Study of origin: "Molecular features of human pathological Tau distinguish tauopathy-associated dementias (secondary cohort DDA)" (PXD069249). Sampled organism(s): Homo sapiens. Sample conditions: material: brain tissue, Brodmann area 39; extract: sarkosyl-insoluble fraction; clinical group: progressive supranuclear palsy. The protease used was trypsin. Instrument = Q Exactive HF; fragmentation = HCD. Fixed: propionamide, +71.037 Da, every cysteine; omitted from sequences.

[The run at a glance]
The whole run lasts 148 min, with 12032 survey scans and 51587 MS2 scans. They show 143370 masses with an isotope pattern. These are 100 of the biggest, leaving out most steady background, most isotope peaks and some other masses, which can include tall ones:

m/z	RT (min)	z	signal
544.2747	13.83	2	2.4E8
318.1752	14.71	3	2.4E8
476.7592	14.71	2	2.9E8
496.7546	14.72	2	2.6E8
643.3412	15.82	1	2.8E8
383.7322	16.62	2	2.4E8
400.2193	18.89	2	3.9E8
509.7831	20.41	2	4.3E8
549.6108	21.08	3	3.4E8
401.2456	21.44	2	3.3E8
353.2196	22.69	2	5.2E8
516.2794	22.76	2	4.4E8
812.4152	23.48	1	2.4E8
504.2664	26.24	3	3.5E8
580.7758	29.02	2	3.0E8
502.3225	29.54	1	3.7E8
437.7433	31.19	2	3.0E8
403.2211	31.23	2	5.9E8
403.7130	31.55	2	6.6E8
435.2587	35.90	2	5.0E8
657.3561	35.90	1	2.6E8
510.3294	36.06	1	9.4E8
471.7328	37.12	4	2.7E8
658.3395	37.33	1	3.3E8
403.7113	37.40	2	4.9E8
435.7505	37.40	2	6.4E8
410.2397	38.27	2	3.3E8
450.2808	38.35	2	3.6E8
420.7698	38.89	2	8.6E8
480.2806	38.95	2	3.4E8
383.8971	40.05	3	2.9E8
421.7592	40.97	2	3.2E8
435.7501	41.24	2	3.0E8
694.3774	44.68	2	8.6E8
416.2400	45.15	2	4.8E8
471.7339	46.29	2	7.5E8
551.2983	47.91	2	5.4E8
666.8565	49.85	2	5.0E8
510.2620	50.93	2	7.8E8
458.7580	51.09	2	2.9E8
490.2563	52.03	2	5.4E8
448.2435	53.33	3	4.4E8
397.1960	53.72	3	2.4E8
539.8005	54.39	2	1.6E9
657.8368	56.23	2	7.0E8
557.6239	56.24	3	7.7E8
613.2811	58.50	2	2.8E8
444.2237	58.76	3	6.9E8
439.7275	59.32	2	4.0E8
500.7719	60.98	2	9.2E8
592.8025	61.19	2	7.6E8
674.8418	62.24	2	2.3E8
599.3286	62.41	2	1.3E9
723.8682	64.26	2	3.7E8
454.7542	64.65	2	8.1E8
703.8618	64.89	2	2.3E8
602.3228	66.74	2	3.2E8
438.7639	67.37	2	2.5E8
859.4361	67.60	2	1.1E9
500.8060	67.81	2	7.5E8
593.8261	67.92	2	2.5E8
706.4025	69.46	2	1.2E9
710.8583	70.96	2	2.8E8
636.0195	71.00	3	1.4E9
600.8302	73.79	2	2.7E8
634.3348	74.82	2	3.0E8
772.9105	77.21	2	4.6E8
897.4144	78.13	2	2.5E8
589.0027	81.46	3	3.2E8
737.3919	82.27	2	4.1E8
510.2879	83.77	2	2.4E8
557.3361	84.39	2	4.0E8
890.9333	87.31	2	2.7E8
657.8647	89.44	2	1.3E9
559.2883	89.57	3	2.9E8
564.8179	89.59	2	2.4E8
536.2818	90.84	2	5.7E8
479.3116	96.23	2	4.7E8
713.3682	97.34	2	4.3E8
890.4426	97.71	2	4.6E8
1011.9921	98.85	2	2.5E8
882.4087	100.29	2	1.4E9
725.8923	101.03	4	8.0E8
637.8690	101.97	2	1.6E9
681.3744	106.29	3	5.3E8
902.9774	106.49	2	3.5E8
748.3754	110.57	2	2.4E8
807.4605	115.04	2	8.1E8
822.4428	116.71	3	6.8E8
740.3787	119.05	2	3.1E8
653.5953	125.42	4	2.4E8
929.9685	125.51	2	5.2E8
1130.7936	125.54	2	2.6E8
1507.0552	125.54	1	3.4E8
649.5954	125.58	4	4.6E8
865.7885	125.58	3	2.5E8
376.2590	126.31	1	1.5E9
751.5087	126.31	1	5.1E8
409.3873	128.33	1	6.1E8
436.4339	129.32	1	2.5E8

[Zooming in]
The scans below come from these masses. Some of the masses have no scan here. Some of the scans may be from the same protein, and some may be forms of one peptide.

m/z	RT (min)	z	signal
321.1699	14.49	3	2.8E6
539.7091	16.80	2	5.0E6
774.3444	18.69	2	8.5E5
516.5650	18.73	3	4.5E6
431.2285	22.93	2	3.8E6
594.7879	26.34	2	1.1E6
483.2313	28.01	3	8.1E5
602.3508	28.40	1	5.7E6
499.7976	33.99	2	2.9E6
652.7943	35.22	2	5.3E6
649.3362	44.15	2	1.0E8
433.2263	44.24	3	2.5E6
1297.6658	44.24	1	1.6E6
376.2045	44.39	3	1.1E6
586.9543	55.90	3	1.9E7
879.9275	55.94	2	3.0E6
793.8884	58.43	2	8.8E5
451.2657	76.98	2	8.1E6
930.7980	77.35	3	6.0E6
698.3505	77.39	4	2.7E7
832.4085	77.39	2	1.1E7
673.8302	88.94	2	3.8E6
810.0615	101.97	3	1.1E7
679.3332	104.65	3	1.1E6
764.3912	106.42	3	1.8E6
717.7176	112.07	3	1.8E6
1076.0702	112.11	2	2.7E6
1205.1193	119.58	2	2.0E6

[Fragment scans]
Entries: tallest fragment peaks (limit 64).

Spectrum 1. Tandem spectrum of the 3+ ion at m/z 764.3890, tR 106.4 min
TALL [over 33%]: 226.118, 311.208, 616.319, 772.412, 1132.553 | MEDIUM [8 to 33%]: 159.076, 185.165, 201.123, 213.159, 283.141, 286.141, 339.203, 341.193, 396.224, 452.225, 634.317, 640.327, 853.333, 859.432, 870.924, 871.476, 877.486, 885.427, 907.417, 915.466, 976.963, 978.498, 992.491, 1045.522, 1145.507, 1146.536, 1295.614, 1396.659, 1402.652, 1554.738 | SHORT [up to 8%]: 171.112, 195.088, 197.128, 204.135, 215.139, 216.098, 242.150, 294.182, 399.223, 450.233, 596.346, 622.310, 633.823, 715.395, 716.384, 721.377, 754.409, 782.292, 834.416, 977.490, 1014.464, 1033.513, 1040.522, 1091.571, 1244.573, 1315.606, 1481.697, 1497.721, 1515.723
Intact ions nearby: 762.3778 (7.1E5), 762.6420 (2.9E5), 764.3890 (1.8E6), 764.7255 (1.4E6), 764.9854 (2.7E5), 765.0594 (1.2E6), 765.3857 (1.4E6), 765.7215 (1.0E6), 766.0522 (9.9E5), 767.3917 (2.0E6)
Match: GPAIGIDLGTTYSCVGVFQHGK
Confidence: high, 99%
Interpreted peaks: 159.076 = internal GT, 171.112 = internal IG, 195.088 = internal HG, 204.135 = y_2, 226.118 = b_3, 242.150 = internal AIG, 286.141 = internal GID, 311.208 = a_4, 339.203 = b_4, 341.193 = y_3, 396.224 = b_5, 399.223 = internal IGID, 452.225 = y_4-NH3, 616.319 = y_5, 715.395 = y_6, 772.412 = y_7, 834.416 = y_15++, 871.476 = y_8, 877.486 = b_10-H2O, 976.963 = y_18++, 1033.513 = y_19++, 1045.522 = y_9, 1132.553 = y_10, 1295.614 = y_11, 1396.659 = y_12, 1402.652 = b_14-H2O, 1497.721 = y_13, 1554.738 = y_14

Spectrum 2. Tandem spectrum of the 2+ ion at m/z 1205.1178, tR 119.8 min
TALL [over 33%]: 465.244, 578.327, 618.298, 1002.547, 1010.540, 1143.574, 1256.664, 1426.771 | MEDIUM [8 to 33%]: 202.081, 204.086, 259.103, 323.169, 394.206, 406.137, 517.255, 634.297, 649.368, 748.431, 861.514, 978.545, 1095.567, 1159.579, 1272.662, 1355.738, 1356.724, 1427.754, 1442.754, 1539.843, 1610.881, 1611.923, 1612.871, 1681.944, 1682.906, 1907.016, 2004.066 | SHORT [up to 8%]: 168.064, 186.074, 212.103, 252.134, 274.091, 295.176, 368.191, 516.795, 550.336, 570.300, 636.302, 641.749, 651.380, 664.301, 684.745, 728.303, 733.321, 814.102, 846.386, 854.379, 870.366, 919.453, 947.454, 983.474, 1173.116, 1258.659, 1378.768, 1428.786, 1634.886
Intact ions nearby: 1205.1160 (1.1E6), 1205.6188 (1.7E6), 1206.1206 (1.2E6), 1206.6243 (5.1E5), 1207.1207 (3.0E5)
Match: NSGM(+15.99)PPGAAAIAVLPVTLDTPMNR
Confidence: high, 99%
Interpreted peaks: 202.081 = b_2, 252.134 = internal PPG, 259.103 = b_3, 323.169 = internal PPGA, 368.191 = internal PGAAA, 394.206 = internal PPGAA, 406.137 = b_4, 465.244 = internal PPGAAA, 517.255 = y_4, 618.298 = y_5, 664.301 = b_8-CH4SO, 728.303 = b_8, 733.321 = y_6, 870.366 = b_10, 919.453 = b_11-CH4SO, 947.454 = y_8, 983.474 = b_11, 1002.547 = y_20++, 1095.567 = y_22-H2O++, 1143.574 = y_10, 1173.116 = precursor-CH4SO++, 1256.664 = y_11, 1355.738 = y_12, 1426.771 = y_13, 1539.843 = y_14, 1610.881 = y_15, 1681.944 = y_16, 1907.016 = y_19, 2004.066 = y_20

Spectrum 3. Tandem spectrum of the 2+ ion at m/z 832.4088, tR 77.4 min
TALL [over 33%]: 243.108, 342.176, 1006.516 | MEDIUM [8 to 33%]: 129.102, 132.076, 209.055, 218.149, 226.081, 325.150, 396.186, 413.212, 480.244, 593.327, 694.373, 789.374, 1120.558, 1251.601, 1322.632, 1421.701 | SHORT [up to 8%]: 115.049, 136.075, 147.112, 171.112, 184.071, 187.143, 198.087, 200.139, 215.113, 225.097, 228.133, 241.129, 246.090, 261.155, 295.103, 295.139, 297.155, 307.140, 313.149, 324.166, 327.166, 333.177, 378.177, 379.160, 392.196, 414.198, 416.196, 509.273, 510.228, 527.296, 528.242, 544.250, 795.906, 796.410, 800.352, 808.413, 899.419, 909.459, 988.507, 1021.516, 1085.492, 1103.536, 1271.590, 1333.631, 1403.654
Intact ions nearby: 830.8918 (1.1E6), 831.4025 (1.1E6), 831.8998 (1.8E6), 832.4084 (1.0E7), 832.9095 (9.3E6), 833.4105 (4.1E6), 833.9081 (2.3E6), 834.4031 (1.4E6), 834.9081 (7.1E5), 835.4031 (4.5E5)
Match: NQVAMNPTNTIFDAK
Confidence: high, 99%
Interpreted peaks: 129.102 = y_1-H2O, 147.112 = y_1, 171.112 = internal VA, 200.139 = y_2-H2O, 215.113 = a_2, 218.149 = y_2, 225.097 = b_2-H2O, 226.081 = b_2-NH3, 228.133 = internal QV, 243.108 = b_2, 246.090 = internal MN, 295.139 = internal NPT-H2O, 313.149 = internal NPT, 324.166 = b_3-H2O, 325.150 = b_3-NH3, 333.177 = y_3, 342.176 = b_3, 396.186 = b_4-NH3, 413.212 = b_4, 414.198 = internal PTNT, 416.196 = internal VAMN, 480.244 = y_4, 544.250 = b_5, 593.327 = y_5, 694.373 = y_6, 808.413 = y_7, 909.459 = y_8, 988.507 = y_9-H2O, 1006.516 = y_9, 1103.536 = y_10-NH3, 1120.558 = y_10, 1251.601 = y_11, 1322.632 = y_12, 1421.701 = y_13

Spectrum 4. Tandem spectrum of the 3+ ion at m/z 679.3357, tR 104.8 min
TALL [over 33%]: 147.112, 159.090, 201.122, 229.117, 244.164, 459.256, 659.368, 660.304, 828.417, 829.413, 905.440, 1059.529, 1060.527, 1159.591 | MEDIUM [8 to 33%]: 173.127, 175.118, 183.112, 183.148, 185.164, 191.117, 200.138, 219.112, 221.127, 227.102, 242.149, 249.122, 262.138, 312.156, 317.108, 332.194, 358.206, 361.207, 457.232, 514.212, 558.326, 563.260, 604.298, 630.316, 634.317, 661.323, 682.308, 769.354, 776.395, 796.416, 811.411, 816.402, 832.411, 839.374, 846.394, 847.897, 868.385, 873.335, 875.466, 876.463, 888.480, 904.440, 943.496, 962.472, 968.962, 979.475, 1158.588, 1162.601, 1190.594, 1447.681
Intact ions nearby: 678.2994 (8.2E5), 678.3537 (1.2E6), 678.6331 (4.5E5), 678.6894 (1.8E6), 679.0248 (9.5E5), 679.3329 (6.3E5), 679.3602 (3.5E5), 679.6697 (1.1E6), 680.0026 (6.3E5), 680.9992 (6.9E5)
Match: VELSEQQLQLWPSDVDK plus a sodium ion in place of a proton (+21.982 Da), site not determined
Confidence: fairly high, 90%
Interpreted peaks: 147.112 = y_1, 159.090 = imm(W), 201.122 = a_2, 229.117 = b_2, 262.138 = y_2, 361.207 = y_3, 514.212 = internal PSDVD, 563.260 = y_5, 846.394 = y_7, 847.897 = y_14++, 904.440 = y_15++, 968.962 = y_16++, 1162.601 = a_10, 1190.594 = b_10

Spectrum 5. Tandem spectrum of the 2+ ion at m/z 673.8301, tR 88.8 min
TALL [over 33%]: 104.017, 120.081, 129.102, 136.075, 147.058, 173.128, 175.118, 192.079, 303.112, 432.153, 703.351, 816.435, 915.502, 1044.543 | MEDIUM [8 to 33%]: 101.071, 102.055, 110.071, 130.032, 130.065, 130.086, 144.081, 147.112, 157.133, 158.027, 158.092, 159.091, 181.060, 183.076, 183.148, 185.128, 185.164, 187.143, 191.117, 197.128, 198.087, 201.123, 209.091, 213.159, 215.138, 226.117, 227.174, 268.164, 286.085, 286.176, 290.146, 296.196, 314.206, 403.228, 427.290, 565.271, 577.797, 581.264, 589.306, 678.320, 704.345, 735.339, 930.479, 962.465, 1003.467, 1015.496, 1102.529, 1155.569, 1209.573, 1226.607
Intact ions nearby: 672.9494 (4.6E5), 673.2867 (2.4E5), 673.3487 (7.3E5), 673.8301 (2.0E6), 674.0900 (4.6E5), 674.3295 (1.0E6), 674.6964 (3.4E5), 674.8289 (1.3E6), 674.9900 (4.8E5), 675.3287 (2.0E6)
Match: CQEVINWLDR
Confidence: high, 99%
Interpreted peaks: 101.071 = imm(Q), 102.055 = imm(E), 147.058 = a_1, 158.092 = y_1-NH3, 159.091 = imm(W), 175.118 = y_1, 286.085 = b_2-NH3, 290.146 = y_2, 303.112 = b_2, 403.228 = y_3, 432.153 = b_3, 577.797 = y_9-H2O++, 589.306 = y_4, 703.351 = y_5, 816.435 = y_6, 915.502 = y_7, 1044.543 = y_8, 1155.569 = y_9-NH3

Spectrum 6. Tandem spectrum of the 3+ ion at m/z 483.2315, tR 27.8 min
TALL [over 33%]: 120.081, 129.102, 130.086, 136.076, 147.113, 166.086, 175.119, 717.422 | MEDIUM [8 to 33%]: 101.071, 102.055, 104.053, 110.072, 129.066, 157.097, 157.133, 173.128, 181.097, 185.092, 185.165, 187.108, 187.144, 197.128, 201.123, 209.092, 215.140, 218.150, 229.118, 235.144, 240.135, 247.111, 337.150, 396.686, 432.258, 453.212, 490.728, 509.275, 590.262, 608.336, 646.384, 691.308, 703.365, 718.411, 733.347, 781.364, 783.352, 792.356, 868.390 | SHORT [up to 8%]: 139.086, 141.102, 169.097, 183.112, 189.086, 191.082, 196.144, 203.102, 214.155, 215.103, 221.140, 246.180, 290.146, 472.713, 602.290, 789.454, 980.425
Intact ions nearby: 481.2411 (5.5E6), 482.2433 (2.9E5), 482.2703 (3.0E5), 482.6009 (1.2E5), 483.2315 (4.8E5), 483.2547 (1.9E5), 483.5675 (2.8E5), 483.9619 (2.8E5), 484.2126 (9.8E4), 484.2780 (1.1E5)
Match: EPQISTTTHYN(+0.98)R
Confidence: high, 99%
Interpreted peaks: 101.071 = imm(Q), 102.055 = a_1, 110.072 = imm(H), 136.076 = imm(Y), 175.119 = y_1, 209.092 = b_2-H2O, 290.146 = y_2, 337.150 = b_3-H2O, 396.686 = y_6++, 453.212 = y_3, 490.728 = y_8++, 590.262 = y_4, 602.290 = y_10-H2O++, 691.308 = y_5, 792.356 = y_6, 980.425 = y_8

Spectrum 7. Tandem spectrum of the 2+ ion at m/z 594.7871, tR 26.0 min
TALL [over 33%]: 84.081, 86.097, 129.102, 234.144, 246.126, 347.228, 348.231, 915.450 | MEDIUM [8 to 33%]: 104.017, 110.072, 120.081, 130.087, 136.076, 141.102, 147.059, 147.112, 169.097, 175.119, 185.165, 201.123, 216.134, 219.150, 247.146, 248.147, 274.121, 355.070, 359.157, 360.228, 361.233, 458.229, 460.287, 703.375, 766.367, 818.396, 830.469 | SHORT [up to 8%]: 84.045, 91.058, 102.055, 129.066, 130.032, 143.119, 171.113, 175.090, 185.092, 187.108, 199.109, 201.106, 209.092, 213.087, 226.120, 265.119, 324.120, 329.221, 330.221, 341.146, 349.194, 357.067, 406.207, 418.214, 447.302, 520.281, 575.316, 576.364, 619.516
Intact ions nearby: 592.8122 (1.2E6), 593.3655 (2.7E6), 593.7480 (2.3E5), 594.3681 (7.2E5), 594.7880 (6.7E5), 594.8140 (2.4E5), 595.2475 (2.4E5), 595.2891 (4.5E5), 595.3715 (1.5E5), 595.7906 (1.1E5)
Match: CVPDQDTAIR
Confidence: high, 99%
Interpreted peaks: 84.045 = imm(Q-NH3), 86.097 = imm(L/I), 147.059 = a_1, 175.119 = y_1, 246.126 = a_2, 274.121 = b_2, 341.146 = internal PDQ, 458.229 = y_8++, 460.287 = y_4, 575.316 = y_5, 703.375 = y_6, 818.396 = y_7, 915.450 = y_8

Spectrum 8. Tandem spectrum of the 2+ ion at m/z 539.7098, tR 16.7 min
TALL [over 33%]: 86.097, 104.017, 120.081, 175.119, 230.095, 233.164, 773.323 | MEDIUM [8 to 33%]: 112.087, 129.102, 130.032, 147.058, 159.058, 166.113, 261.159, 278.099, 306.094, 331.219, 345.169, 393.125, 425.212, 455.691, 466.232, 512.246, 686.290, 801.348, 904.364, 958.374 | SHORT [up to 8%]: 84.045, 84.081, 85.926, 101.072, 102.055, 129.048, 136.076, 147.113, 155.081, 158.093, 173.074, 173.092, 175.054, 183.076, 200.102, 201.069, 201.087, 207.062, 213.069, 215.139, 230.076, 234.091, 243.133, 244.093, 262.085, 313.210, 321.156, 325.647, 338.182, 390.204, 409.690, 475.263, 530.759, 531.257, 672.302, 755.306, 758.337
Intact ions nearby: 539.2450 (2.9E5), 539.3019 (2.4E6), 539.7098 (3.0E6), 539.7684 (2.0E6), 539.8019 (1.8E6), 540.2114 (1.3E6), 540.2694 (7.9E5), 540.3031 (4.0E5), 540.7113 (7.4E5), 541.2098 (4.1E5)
Match: CMSCSSYR
Confidence: high, 99%
Interpreted peaks: 112.087 = imm(R-NH3), 136.076 = imm(Y), 147.058 = a_1, 158.093 = y_1-NH3, 175.119 = y_1, 278.099 = a_2, 306.094 = b_2, 321.156 = y_2-NH3, 338.182 = y_2, 393.125 = b_3, 425.212 = y_3, 512.246 = y_4, 686.290 = y_5, 755.306 = y_6-H2O, 773.323 = y_6, 904.364 = y_7

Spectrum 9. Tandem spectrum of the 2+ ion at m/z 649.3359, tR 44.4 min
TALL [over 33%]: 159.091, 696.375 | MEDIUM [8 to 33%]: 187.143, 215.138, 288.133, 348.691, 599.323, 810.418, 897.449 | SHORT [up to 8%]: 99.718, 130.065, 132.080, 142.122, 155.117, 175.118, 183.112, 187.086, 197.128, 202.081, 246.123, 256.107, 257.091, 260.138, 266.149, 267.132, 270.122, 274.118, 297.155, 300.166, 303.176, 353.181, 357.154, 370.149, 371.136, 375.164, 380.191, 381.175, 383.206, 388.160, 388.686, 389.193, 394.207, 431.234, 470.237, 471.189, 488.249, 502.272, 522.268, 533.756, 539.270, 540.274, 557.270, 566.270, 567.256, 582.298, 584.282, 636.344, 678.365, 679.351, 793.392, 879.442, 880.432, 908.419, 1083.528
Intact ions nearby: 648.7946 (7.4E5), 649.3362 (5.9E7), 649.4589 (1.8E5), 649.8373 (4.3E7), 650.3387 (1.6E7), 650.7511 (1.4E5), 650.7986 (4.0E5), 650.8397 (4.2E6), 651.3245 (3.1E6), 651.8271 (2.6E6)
Match: ITWSNPPAQGAR
Confidence: high, 99%
Interpreted peaks: 159.091 = imm(W), 175.118 = y_1, 187.143 = a_2, 197.128 = b_2-H2O, 202.081 = internal SN, 215.138 = b_2, 246.123 = internal WS-CO, 256.107 = internal WS-H2O, 260.138 = internal TW-CO, 266.149 = internal PPA, 270.122 = internal TW-H2O, 274.118 = internal WS, 288.133 = internal TW, 297.155 = internal PAQ, 300.166 = y_6++, 303.176 = y_3, 348.691 = y_7++, 357.154 = internal TWS-H2O, 370.149 = internal WSN-H2O, 375.164 = internal TWS, 380.191 = internal NPPA, 383.206 = b_3-H2O, 388.160 = internal WSN, 394.207 = internal PPAQ, 431.234 = y_4, 470.237 = b_4-H2O, 488.249 = b_4, 502.272 = y_5, 522.268 = internal PPAQGA, 533.756 = y_10-NH3++, 582.298 = y_6-NH3, 584.282 = b_5-H2O, 599.323 = y_6, 679.351 = y_7-NH3, 696.375 = y_7, 793.392 = y_8-NH3, 810.418 = y_8, 879.442 = y_9-H2O, 880.432 = y_9-NH3, 897.449 = y_9, 1083.528 = y_10

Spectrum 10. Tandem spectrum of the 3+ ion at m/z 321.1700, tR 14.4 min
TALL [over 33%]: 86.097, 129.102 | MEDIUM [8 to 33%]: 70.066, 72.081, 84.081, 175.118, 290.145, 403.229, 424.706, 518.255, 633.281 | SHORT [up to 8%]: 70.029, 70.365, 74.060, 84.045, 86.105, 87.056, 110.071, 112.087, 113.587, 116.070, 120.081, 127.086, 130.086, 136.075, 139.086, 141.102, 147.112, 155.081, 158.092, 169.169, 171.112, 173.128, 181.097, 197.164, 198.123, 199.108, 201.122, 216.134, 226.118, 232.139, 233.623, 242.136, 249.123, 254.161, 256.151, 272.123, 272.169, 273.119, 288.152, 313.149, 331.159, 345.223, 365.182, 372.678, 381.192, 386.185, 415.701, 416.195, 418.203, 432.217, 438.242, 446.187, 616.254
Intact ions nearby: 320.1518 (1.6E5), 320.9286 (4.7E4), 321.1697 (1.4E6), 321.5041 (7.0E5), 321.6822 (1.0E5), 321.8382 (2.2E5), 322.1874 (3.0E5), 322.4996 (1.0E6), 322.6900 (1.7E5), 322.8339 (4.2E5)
Match: LSKDDIDR
Confidence: high, 99%
Interpreted peaks: 84.081 = imm(K-NH3), 86.097 = imm(L/I), 112.087 = imm(R-NH3), 158.092 = y_1-NH3, 173.128 = a_2, 175.118 = y_1, 198.123 = internal SK-H2O, 201.122 = b_2, 216.134 = internal SK, 273.119 = y_2-NH3, 290.145 = y_2, 313.149 = internal SKD-H2O, 331.159 = internal SKD, 372.678 = y_6-NH3++, 381.192 = y_6++, 403.229 = y_3, 415.701 = y_7-H2O++, 416.195 = y_7-NH3++, 424.706 = y_7++, 446.187 = internal SKDD, 518.255 = y_4, 616.254 = y_5-NH3, 633.281 = y_5

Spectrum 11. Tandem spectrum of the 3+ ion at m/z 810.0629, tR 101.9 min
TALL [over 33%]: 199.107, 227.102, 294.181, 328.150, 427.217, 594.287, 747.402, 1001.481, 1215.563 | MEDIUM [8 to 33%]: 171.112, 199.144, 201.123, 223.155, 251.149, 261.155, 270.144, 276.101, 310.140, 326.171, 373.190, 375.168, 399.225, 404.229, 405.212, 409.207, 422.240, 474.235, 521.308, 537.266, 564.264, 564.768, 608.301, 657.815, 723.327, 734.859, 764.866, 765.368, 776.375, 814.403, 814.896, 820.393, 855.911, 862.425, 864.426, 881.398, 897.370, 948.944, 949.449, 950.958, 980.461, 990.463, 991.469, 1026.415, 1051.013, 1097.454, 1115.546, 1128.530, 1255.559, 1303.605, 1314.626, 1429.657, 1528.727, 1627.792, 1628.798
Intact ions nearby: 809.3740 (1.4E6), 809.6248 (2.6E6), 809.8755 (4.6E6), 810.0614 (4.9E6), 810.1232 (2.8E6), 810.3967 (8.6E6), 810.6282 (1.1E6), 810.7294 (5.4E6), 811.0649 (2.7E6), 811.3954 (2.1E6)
Match: TPEVTCVVVDVSHEDPEVQFK
Confidence: high, 99%
Interpreted peaks: 171.112 = a_2, 199.107 = b_2, 199.144 = internal VV, 201.123 = internal VT, 227.102 = internal PE, 261.155 = y_4++, 276.101 = internal TC, 294.181 = y_2, 310.140 = b_3-H2O, 326.171 = internal PEV, 328.150 = b_3, 373.190 = internal CVV, 375.168 = internal VTC, 399.225 = a_4, 404.229 = y_3-H2O, 405.212 = y_3-NH3, 409.207 = b_4-H2O, 422.240 = y_3, 427.217 = b_4, 474.235 = internal VTCV, 521.308 = y_4, 564.768 = y_9++, 657.815 = y_11++, 747.402 = y_6, 764.866 = y_13++, 765.368 = y_13++ isotope, 776.375 = y_20+++, 814.403 = y_14++, 862.425 = y_7, 950.958 = y_16++, 991.469 = y_8, 1001.481 = y_17++, 1051.013 = y_18++, 1115.546 = y_19++, 1128.530 = y_9, 1215.563 = y_10, 1314.626 = y_11, 1429.657 = y_12, 1528.727 = y_13, 1627.792 = y_14, 1628.798 = y_14 isotope

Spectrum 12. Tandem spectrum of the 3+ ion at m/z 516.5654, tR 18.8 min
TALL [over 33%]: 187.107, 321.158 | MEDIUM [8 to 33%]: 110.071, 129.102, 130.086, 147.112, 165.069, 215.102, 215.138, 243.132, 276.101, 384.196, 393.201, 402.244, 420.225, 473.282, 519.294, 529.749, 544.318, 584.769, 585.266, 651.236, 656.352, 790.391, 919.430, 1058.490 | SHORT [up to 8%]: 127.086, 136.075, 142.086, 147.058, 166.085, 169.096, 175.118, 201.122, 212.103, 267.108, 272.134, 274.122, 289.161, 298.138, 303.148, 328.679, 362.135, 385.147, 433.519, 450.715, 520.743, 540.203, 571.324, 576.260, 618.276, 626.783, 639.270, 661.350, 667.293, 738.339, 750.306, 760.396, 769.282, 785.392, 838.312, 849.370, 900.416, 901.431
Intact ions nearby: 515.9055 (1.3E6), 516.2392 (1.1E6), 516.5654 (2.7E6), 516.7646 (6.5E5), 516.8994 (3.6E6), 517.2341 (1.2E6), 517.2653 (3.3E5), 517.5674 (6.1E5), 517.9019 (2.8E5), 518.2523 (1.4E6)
Match: DVM(+15.99)QGTDEHVVCK
Confidence: high, 99%
Interpreted peaks: 110.071 = imm(H), 129.102 = y_1-H2O, 130.086 = y_1-NH3, 147.112 = y_1, 187.107 = a_2, 215.102 = b_2, 267.108 = internal EH, 274.122 = internal VC, 276.101 = internal M(+15.99)Q, 298.138 = b_3-CH4SO, 303.148 = y_2-H2O, 321.158 = y_2, 328.679 = y_5++, 362.135 = b_3, 384.196 = y_6-H2O++, 393.201 = y_6++, 420.225 = y_3, 450.715 = y_7++, 519.294 = y_4, 520.743 = y_9-H2O++, 529.749 = y_9++, 584.769 = y_10-H2O++, 585.266 = y_10-NH3++, 656.352 = y_5, 667.293 = y_11++, 785.392 = y_6, 900.416 = y_7, 1058.490 = y_9
Further peaks fit a co-eluting peptide: QNYHQDSEAAINR (3+), giving 175.118 = y_1, 289.161 = y_2, 402.244 = y_3, 473.282 = y_4, 544.318 = y_5, 760.396 = y_7

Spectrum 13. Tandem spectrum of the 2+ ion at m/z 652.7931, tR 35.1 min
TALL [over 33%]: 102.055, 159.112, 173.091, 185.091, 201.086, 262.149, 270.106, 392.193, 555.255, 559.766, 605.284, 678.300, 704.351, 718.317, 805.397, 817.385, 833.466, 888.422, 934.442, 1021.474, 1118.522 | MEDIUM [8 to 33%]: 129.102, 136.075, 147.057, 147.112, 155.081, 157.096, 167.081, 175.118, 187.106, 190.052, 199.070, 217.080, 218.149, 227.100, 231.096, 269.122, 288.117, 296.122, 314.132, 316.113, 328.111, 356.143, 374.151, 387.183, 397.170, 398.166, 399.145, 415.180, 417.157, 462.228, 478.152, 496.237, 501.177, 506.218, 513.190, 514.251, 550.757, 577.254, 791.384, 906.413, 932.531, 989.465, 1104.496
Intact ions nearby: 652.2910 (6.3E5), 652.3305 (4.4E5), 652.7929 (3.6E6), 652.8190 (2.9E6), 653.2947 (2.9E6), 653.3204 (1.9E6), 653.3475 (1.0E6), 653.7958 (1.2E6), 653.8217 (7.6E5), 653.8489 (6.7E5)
Match: AEDTAVYYCAK
Confidence: high, 99%
Interpreted peaks: 102.055 = imm(E), 129.102 = y_1-H2O, 136.075 = imm(Y), 147.112 = y_1, 173.091 = a_2, 201.086 = b_2, 218.149 = y_2, 288.117 = a_3, 316.113 = b_3, 387.183 = internal DTAV, 392.193 = y_3, 399.145 = b_4-H2O, 417.157 = b_4, 501.177 = internal YYC, 555.255 = y_4, 718.317 = y_5, 817.385 = y_6, 888.422 = y_7, 989.465 = y_8, 1104.496 = y_9
Further peaks fit a co-eluting peptide: SVPSETVVEDSR (2+), giving 175.118 = y_1, 187.106 = b_2, 262.149 = y_2, 506.218 = y_4, 605.284 = y_5, 704.351 = y_6, 805.397 = y_7, 934.442 = y_8, 1021.474 = y_9, 1118.522 = y_10

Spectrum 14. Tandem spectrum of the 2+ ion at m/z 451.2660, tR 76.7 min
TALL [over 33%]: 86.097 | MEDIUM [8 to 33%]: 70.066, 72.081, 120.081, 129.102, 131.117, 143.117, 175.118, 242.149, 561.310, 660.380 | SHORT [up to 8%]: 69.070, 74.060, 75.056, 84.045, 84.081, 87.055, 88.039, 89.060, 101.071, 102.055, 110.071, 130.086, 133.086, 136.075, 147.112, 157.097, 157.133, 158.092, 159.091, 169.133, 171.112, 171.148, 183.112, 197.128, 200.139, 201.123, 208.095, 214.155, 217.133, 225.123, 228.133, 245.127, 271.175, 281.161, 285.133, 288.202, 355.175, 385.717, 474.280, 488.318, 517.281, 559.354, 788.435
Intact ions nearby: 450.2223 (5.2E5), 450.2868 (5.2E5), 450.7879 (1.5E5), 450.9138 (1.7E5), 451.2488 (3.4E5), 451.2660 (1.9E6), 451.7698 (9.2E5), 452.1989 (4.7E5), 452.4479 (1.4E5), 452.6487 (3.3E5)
Match: IQVSWLR
Confidence: high, 99%
Interpreted peaks: 72.081 = imm(V), 84.045 = imm(Q-NH3), 86.097 = imm(L/I), 101.071 = imm(Q), 158.092 = y_1-NH3, 159.091 = imm(W), 175.118 = y_1, 200.139 = internal QV-CO, 214.155 = a_2, 225.123 = b_2-NH3, 228.133 = internal QV, 242.149 = b_2, 271.175 = y_2-NH3, 281.161 = y_4++, 288.202 = y_2, 385.717 = y_6-H2O++, 474.280 = y_3, 561.310 = y_4, 660.380 = y_5, 788.435 = y_6

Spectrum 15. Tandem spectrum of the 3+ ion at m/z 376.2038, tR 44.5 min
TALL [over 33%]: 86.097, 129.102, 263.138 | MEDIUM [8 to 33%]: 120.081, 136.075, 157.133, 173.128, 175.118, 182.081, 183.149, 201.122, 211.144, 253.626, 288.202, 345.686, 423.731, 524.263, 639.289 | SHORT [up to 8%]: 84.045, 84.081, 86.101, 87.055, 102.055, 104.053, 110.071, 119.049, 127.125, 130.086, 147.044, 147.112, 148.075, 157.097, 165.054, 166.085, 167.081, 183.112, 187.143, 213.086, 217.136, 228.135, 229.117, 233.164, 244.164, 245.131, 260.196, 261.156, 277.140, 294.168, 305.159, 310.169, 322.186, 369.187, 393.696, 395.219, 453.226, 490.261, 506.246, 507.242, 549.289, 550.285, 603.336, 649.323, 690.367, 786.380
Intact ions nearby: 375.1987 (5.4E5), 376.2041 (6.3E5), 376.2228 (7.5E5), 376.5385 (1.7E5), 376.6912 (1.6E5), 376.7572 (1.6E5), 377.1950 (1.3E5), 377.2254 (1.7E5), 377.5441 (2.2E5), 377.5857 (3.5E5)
Match: GVALHRPDVY
Confidence: medium, 75%
Interpreted peaks: 86.097 = imm(L/I), 110.071 = imm(H), 129.102 = a_2, 136.075 = imm(Y), 157.097 = b_2, 182.081 = y_1, 228.135 = b_3, 263.138 = y_2-H2O, 322.186 = internal ALH, 369.187 = internal RPD, 393.696 = y_6++, 423.731 = b_8++, 506.246 = internal HRPD, 649.323 = y_5, 786.380 = y_6

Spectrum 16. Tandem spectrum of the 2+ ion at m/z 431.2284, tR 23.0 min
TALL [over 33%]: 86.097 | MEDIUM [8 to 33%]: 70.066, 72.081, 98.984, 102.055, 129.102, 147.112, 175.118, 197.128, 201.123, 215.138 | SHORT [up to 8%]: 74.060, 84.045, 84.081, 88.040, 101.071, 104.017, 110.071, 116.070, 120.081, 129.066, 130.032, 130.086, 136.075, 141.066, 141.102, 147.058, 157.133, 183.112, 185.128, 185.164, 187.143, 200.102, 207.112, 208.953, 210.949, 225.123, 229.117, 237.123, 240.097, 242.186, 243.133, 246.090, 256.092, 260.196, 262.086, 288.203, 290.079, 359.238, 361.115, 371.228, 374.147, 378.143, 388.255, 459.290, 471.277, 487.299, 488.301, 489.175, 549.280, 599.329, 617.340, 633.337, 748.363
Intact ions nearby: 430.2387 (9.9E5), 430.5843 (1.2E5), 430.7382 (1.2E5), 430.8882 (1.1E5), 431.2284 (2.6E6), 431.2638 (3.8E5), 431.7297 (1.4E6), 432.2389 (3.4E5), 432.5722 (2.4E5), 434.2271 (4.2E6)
Match: LDCAQLK
Confidence: high, 99%
Interpreted peaks: 84.045 = imm(Q-NH3), 84.081 = imm(K-NH3), 86.097 = imm(L/I), 88.040 = imm(D), 101.071 = imm(Q), 129.102 = y_1-H2O, 130.086 = y_1-NH3, 147.112 = y_1, 200.102 = internal AQ, 201.123 = a_2, 229.117 = b_2, 242.186 = y_2-H2O, 246.090 = internal CA, 260.196 = y_2, 262.086 = internal DC-CO, 290.079 = internal DC, 361.115 = internal DCA, 371.228 = y_3-NH3, 374.147 = internal CAQ, 388.255 = y_3, 459.290 = y_4, 489.175 = internal DCAQ, 633.337 = y_5, 748.363 = y_6

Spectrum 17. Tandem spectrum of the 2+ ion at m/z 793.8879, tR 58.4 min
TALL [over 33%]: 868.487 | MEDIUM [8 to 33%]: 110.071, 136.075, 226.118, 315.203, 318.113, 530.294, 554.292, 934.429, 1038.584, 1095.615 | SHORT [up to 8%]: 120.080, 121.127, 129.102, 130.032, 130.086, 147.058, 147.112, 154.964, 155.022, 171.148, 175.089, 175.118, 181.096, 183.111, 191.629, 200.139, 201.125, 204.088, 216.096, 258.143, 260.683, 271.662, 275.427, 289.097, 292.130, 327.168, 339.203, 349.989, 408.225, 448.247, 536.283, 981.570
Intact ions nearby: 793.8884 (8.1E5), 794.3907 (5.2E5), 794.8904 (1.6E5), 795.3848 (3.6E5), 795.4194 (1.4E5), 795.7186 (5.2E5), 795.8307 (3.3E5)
Match: MADCGGLPQISQPAK
Confidence: high, 99%
Interpreted peaks: 129.102 = y_1-H2O, 130.086 = y_1-NH3, 147.112 = y_1, 175.089 = a_2, 200.139 = y_2-H2O, 201.125 = y_2-NH3, 216.096 = internal SQ, 226.118 = internal PQ, 289.097 = internal CGG, 315.203 = y_3, 318.113 = b_3, 339.203 = internal LPQ, 530.294 = y_5, 554.292 = internal PQISQ, 868.487 = y_8, 981.570 = y_9, 1038.584 = y_10, 1095.615 = y_11

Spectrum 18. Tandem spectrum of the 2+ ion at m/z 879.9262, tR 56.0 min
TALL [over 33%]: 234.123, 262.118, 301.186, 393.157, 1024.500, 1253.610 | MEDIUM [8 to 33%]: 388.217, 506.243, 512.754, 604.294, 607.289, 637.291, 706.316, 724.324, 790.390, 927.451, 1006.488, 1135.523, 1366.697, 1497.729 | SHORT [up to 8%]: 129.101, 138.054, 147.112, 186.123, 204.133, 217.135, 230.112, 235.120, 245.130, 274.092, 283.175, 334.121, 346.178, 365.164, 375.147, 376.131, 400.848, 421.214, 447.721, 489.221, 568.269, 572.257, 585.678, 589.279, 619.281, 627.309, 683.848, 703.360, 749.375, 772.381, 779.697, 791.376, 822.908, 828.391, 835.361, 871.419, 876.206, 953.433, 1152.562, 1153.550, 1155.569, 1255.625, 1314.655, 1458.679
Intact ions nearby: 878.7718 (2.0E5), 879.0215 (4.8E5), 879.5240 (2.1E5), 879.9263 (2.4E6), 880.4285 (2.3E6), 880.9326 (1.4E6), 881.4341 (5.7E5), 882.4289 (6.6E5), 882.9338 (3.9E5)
Match: NFMLTQPHSVSESPGK
Confidence: high, 99%
Interpreted peaks: 129.101 = y_1-H2O, 147.112 = y_1, 186.123 = y_2-H2O, 204.133 = y_2, 217.135 = internal ML-CO, 230.112 = internal TQ, 234.123 = a_2, 235.120 = internal PH, 245.130 = internal ML, 262.118 = b_2, 283.175 = y_3-H2O, 301.186 = y_3, 346.178 = internal MLT, 365.164 = a_3, 375.147 = b_3-H2O, 376.131 = b_3-NH3, 388.217 = y_4, 393.157 = b_3, 489.221 = b_4-NH3, 506.243 = b_4, 512.754 = y_10++, 568.269 = y_11-NH3++, 589.279 = b_5-H2O, 604.294 = y_6, 607.289 = b_5, 627.309 = y_12++, 637.291 = internal PHSVSE, 683.848 = y_13++, 703.360 = y_7, 749.375 = y_14++, 772.381 = y_8-H2O, 790.390 = y_8, 822.908 = y_15++, 871.419 = precursor-NH3++, 927.451 = y_9, 1006.488 = y_10-H2O, 1024.500 = y_10, 1135.523 = y_11-NH3, 1152.562 = y_11, 1155.569 = b_10, 1253.610 = y_12, 1366.697 = y_13, 1458.679 = b_13, 1497.729 = y_14

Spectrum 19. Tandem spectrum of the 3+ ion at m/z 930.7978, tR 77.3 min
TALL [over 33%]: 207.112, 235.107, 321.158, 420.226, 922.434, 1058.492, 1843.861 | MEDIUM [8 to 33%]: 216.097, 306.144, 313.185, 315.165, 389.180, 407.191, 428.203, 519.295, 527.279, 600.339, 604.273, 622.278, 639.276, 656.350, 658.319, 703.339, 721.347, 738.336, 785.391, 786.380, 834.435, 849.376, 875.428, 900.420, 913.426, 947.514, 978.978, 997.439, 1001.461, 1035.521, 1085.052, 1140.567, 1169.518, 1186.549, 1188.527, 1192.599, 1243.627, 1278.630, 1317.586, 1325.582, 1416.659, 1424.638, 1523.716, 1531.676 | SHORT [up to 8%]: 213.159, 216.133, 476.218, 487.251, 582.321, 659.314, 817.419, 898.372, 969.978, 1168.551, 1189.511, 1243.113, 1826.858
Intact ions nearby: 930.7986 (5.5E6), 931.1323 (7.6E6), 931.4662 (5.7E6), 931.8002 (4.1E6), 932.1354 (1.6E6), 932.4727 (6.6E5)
Against scan 12, this peptide measures about 1242.70 Da heavier. Shared peaks include that scan's y_2, y_3, y_4, y_5, y_6, y_7 and y_9.
Match: YAATSQVLLPSKDVMQGTDEHVVCK
Confidence: high, 99%
Interpreted peaks: 207.112 = a_2, 213.159 = internal VL, 216.097 = internal SQ, 216.133 = internal SK, 235.107 = b_2, 306.144 = b_3, 313.185 = internal PSK, 315.165 = internal SQV, 321.158 = y_2, 389.180 = b_4-H2O, 407.191 = b_4, 420.226 = y_3, 476.218 = b_5-H2O, 519.295 = y_4, 527.279 = internal PSKDV, 604.273 = b_6-H2O, 622.278 = b_6, 656.350 = y_5, 658.319 = internal PSKDVM, 703.339 = b_7-H2O, 721.347 = b_7, 785.391 = y_6, 834.435 = b_8, 900.420 = y_7, 913.426 = y_16-H2O++, 922.434 = y_16++, 947.514 = b_9, 969.978 = y_17-H2O++, 978.978 = y_17++, 1001.461 = y_8, 1035.521 = y_18++, 1058.492 = y_9, 1085.052 = y_19++, 1140.567 = y_20-NH3++, 1168.551 = y_10-H2O, 1169.518 = y_10-NH3, 1186.549 = y_10, 1192.599 = y_21++, 1243.113 = y_22++, 1278.630 = y_23++, 1317.586 = y_11, 1416.659 = y_12, 1531.676 = y_13, 1826.858 = y_16-NH3, 1843.861 = y_16

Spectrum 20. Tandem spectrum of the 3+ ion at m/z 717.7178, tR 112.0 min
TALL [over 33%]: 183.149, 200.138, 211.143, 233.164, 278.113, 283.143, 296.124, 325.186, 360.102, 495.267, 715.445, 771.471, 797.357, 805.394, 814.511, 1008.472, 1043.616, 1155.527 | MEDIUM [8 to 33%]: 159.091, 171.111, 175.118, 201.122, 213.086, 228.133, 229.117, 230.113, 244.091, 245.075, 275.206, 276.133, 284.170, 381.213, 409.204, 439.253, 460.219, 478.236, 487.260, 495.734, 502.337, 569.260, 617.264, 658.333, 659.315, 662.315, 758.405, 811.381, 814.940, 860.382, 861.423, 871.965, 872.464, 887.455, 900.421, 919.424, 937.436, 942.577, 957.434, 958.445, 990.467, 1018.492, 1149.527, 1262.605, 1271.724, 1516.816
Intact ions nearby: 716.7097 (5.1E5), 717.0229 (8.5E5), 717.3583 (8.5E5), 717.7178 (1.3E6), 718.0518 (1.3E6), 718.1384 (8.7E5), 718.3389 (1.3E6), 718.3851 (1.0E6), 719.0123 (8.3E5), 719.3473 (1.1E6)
Match: (-17.03)-QSPINIDEDLTQVNVNLKK
Confidence: high, 99%
Interpreted peaks: 275.206 = y_2, 278.113 = b_3-H2O, 296.124 = b_3, 325.186 = internal PIN, 360.102 = internal DED, 381.213 = a_4, 409.204 = b_4, 502.337 = y_4, 715.445 = y_6, 758.405 = y_13++, 814.511 = y_7, 814.940 = y_14++, 871.965 = y_15++, 872.464 = y_15++ isotope, 942.577 = y_8, 1043.616 = y_9, 1271.724 = y_11
Further peaks fit a co-eluting peptide: LGTEEFPLIDQTFYPNHK (3+), giving 171.111 = b_2, 284.170 = y_2, 495.267 = y_4, 658.333 = y_5, 805.394 = y_6, 1149.527 = y_9, 1262.605 = y_10

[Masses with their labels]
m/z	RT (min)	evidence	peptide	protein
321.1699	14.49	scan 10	LSKDDIDR	HSPA2
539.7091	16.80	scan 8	CMSCSSYR	PTPRZ1
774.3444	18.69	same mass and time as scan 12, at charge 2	DVM(+15.99)QGTDEHVVCK	IGHM
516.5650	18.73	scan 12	DVM(+15.99)QGTDEHVVCK	IGHM
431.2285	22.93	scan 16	LDCAQLK	CNP
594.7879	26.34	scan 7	CVPDQDTAIR	IGHM (or a close relative)
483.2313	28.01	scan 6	EPQISTTTHYN(+0.98)R	PTPRZ1
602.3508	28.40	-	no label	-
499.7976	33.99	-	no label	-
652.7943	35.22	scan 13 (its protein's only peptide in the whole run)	AEDTAVYYCAK	IGHV3-23 (or a close relative) (rests on one peptide)
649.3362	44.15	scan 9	ITWSNPPAQGAR	GOT1
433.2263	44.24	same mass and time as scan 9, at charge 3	ITWSNPPAQGAR	GOT1
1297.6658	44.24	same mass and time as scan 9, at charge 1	ITWSNPPAQGAR	GOT1
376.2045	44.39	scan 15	GVALHRPDVY (uncertain)	IGHM (or a close relative), if the peptide is right
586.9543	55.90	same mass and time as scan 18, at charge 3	NFMLTQPHSVSESPGK	IGLV6-57
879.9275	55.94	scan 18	NFMLTQPHSVSESPGK	IGLV6-57
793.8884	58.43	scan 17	MADCGGLPQISQPAK	NDRG1
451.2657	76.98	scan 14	IQVSWLR	IGHM
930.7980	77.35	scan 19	YAATSQVLLPSKDVMQGTDEHVVCK	IGHM
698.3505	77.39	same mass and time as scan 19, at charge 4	YAATSQVLLPSKDVMQGTDEHVVCK	IGHM
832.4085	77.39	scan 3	NQVAMNPTNTIFDAK	HSPA2
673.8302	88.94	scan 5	CQEVINWLDR	HSPA2
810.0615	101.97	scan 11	TPEVTCVVVDVSHEDPEVQFK	IGHG3
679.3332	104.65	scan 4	VELSEQQLQLWPSDVDK and a sodium ion in place of a proton (+21.982 Da), position not fixed by the fragments	CNP
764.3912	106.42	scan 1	GPAIGIDLGTTYSCVGVFQHGK	HSPA2
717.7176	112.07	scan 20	(-17.03)-QSPINIDEDLTQVNVNLKK	PTPRZ1
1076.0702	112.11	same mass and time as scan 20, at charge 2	(-17.03)-QSPINIDEDLTQVNVNLKK	PTPRZ1
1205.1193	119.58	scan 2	NSGM(+15.99)PPGAAAIAVLPVTLDTPMNR	QDPR

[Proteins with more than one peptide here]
- Scans 1, 3, 5 and 10: 4 peptides of Heat shock-related 70 kDa protein 2 (HSPA2, P54652). These scans cover residues 5-26, 58-72, 513-520 and 577-586 of its 639 residues.
- Scans 4 and 16: 2 peptides of 2',3'-cyclic-nucleotide 3'-phosphodiesterase (CNP, P09543). These scans cover residues 156-162 and 300-316 of its 421 residues.
- Scans 6, 8 and 20: 3 peptides of Receptor-type tyrosine-protein phosphatase zeta (PTPRZ1, P23471). These scans cover residues 61-79, 458-469 and 1442-1449 of its 2315 residues.
- Scans 7, 12, 14 and 19: 4 peptides of Immunoglobulin heavy constant mu (IGHM, P01871). These scans cover residues 65-89, 144-150 and 214-223 of its 474 residues. 1 of the peptides could also come from a close relative. Scan 15 may belong here too.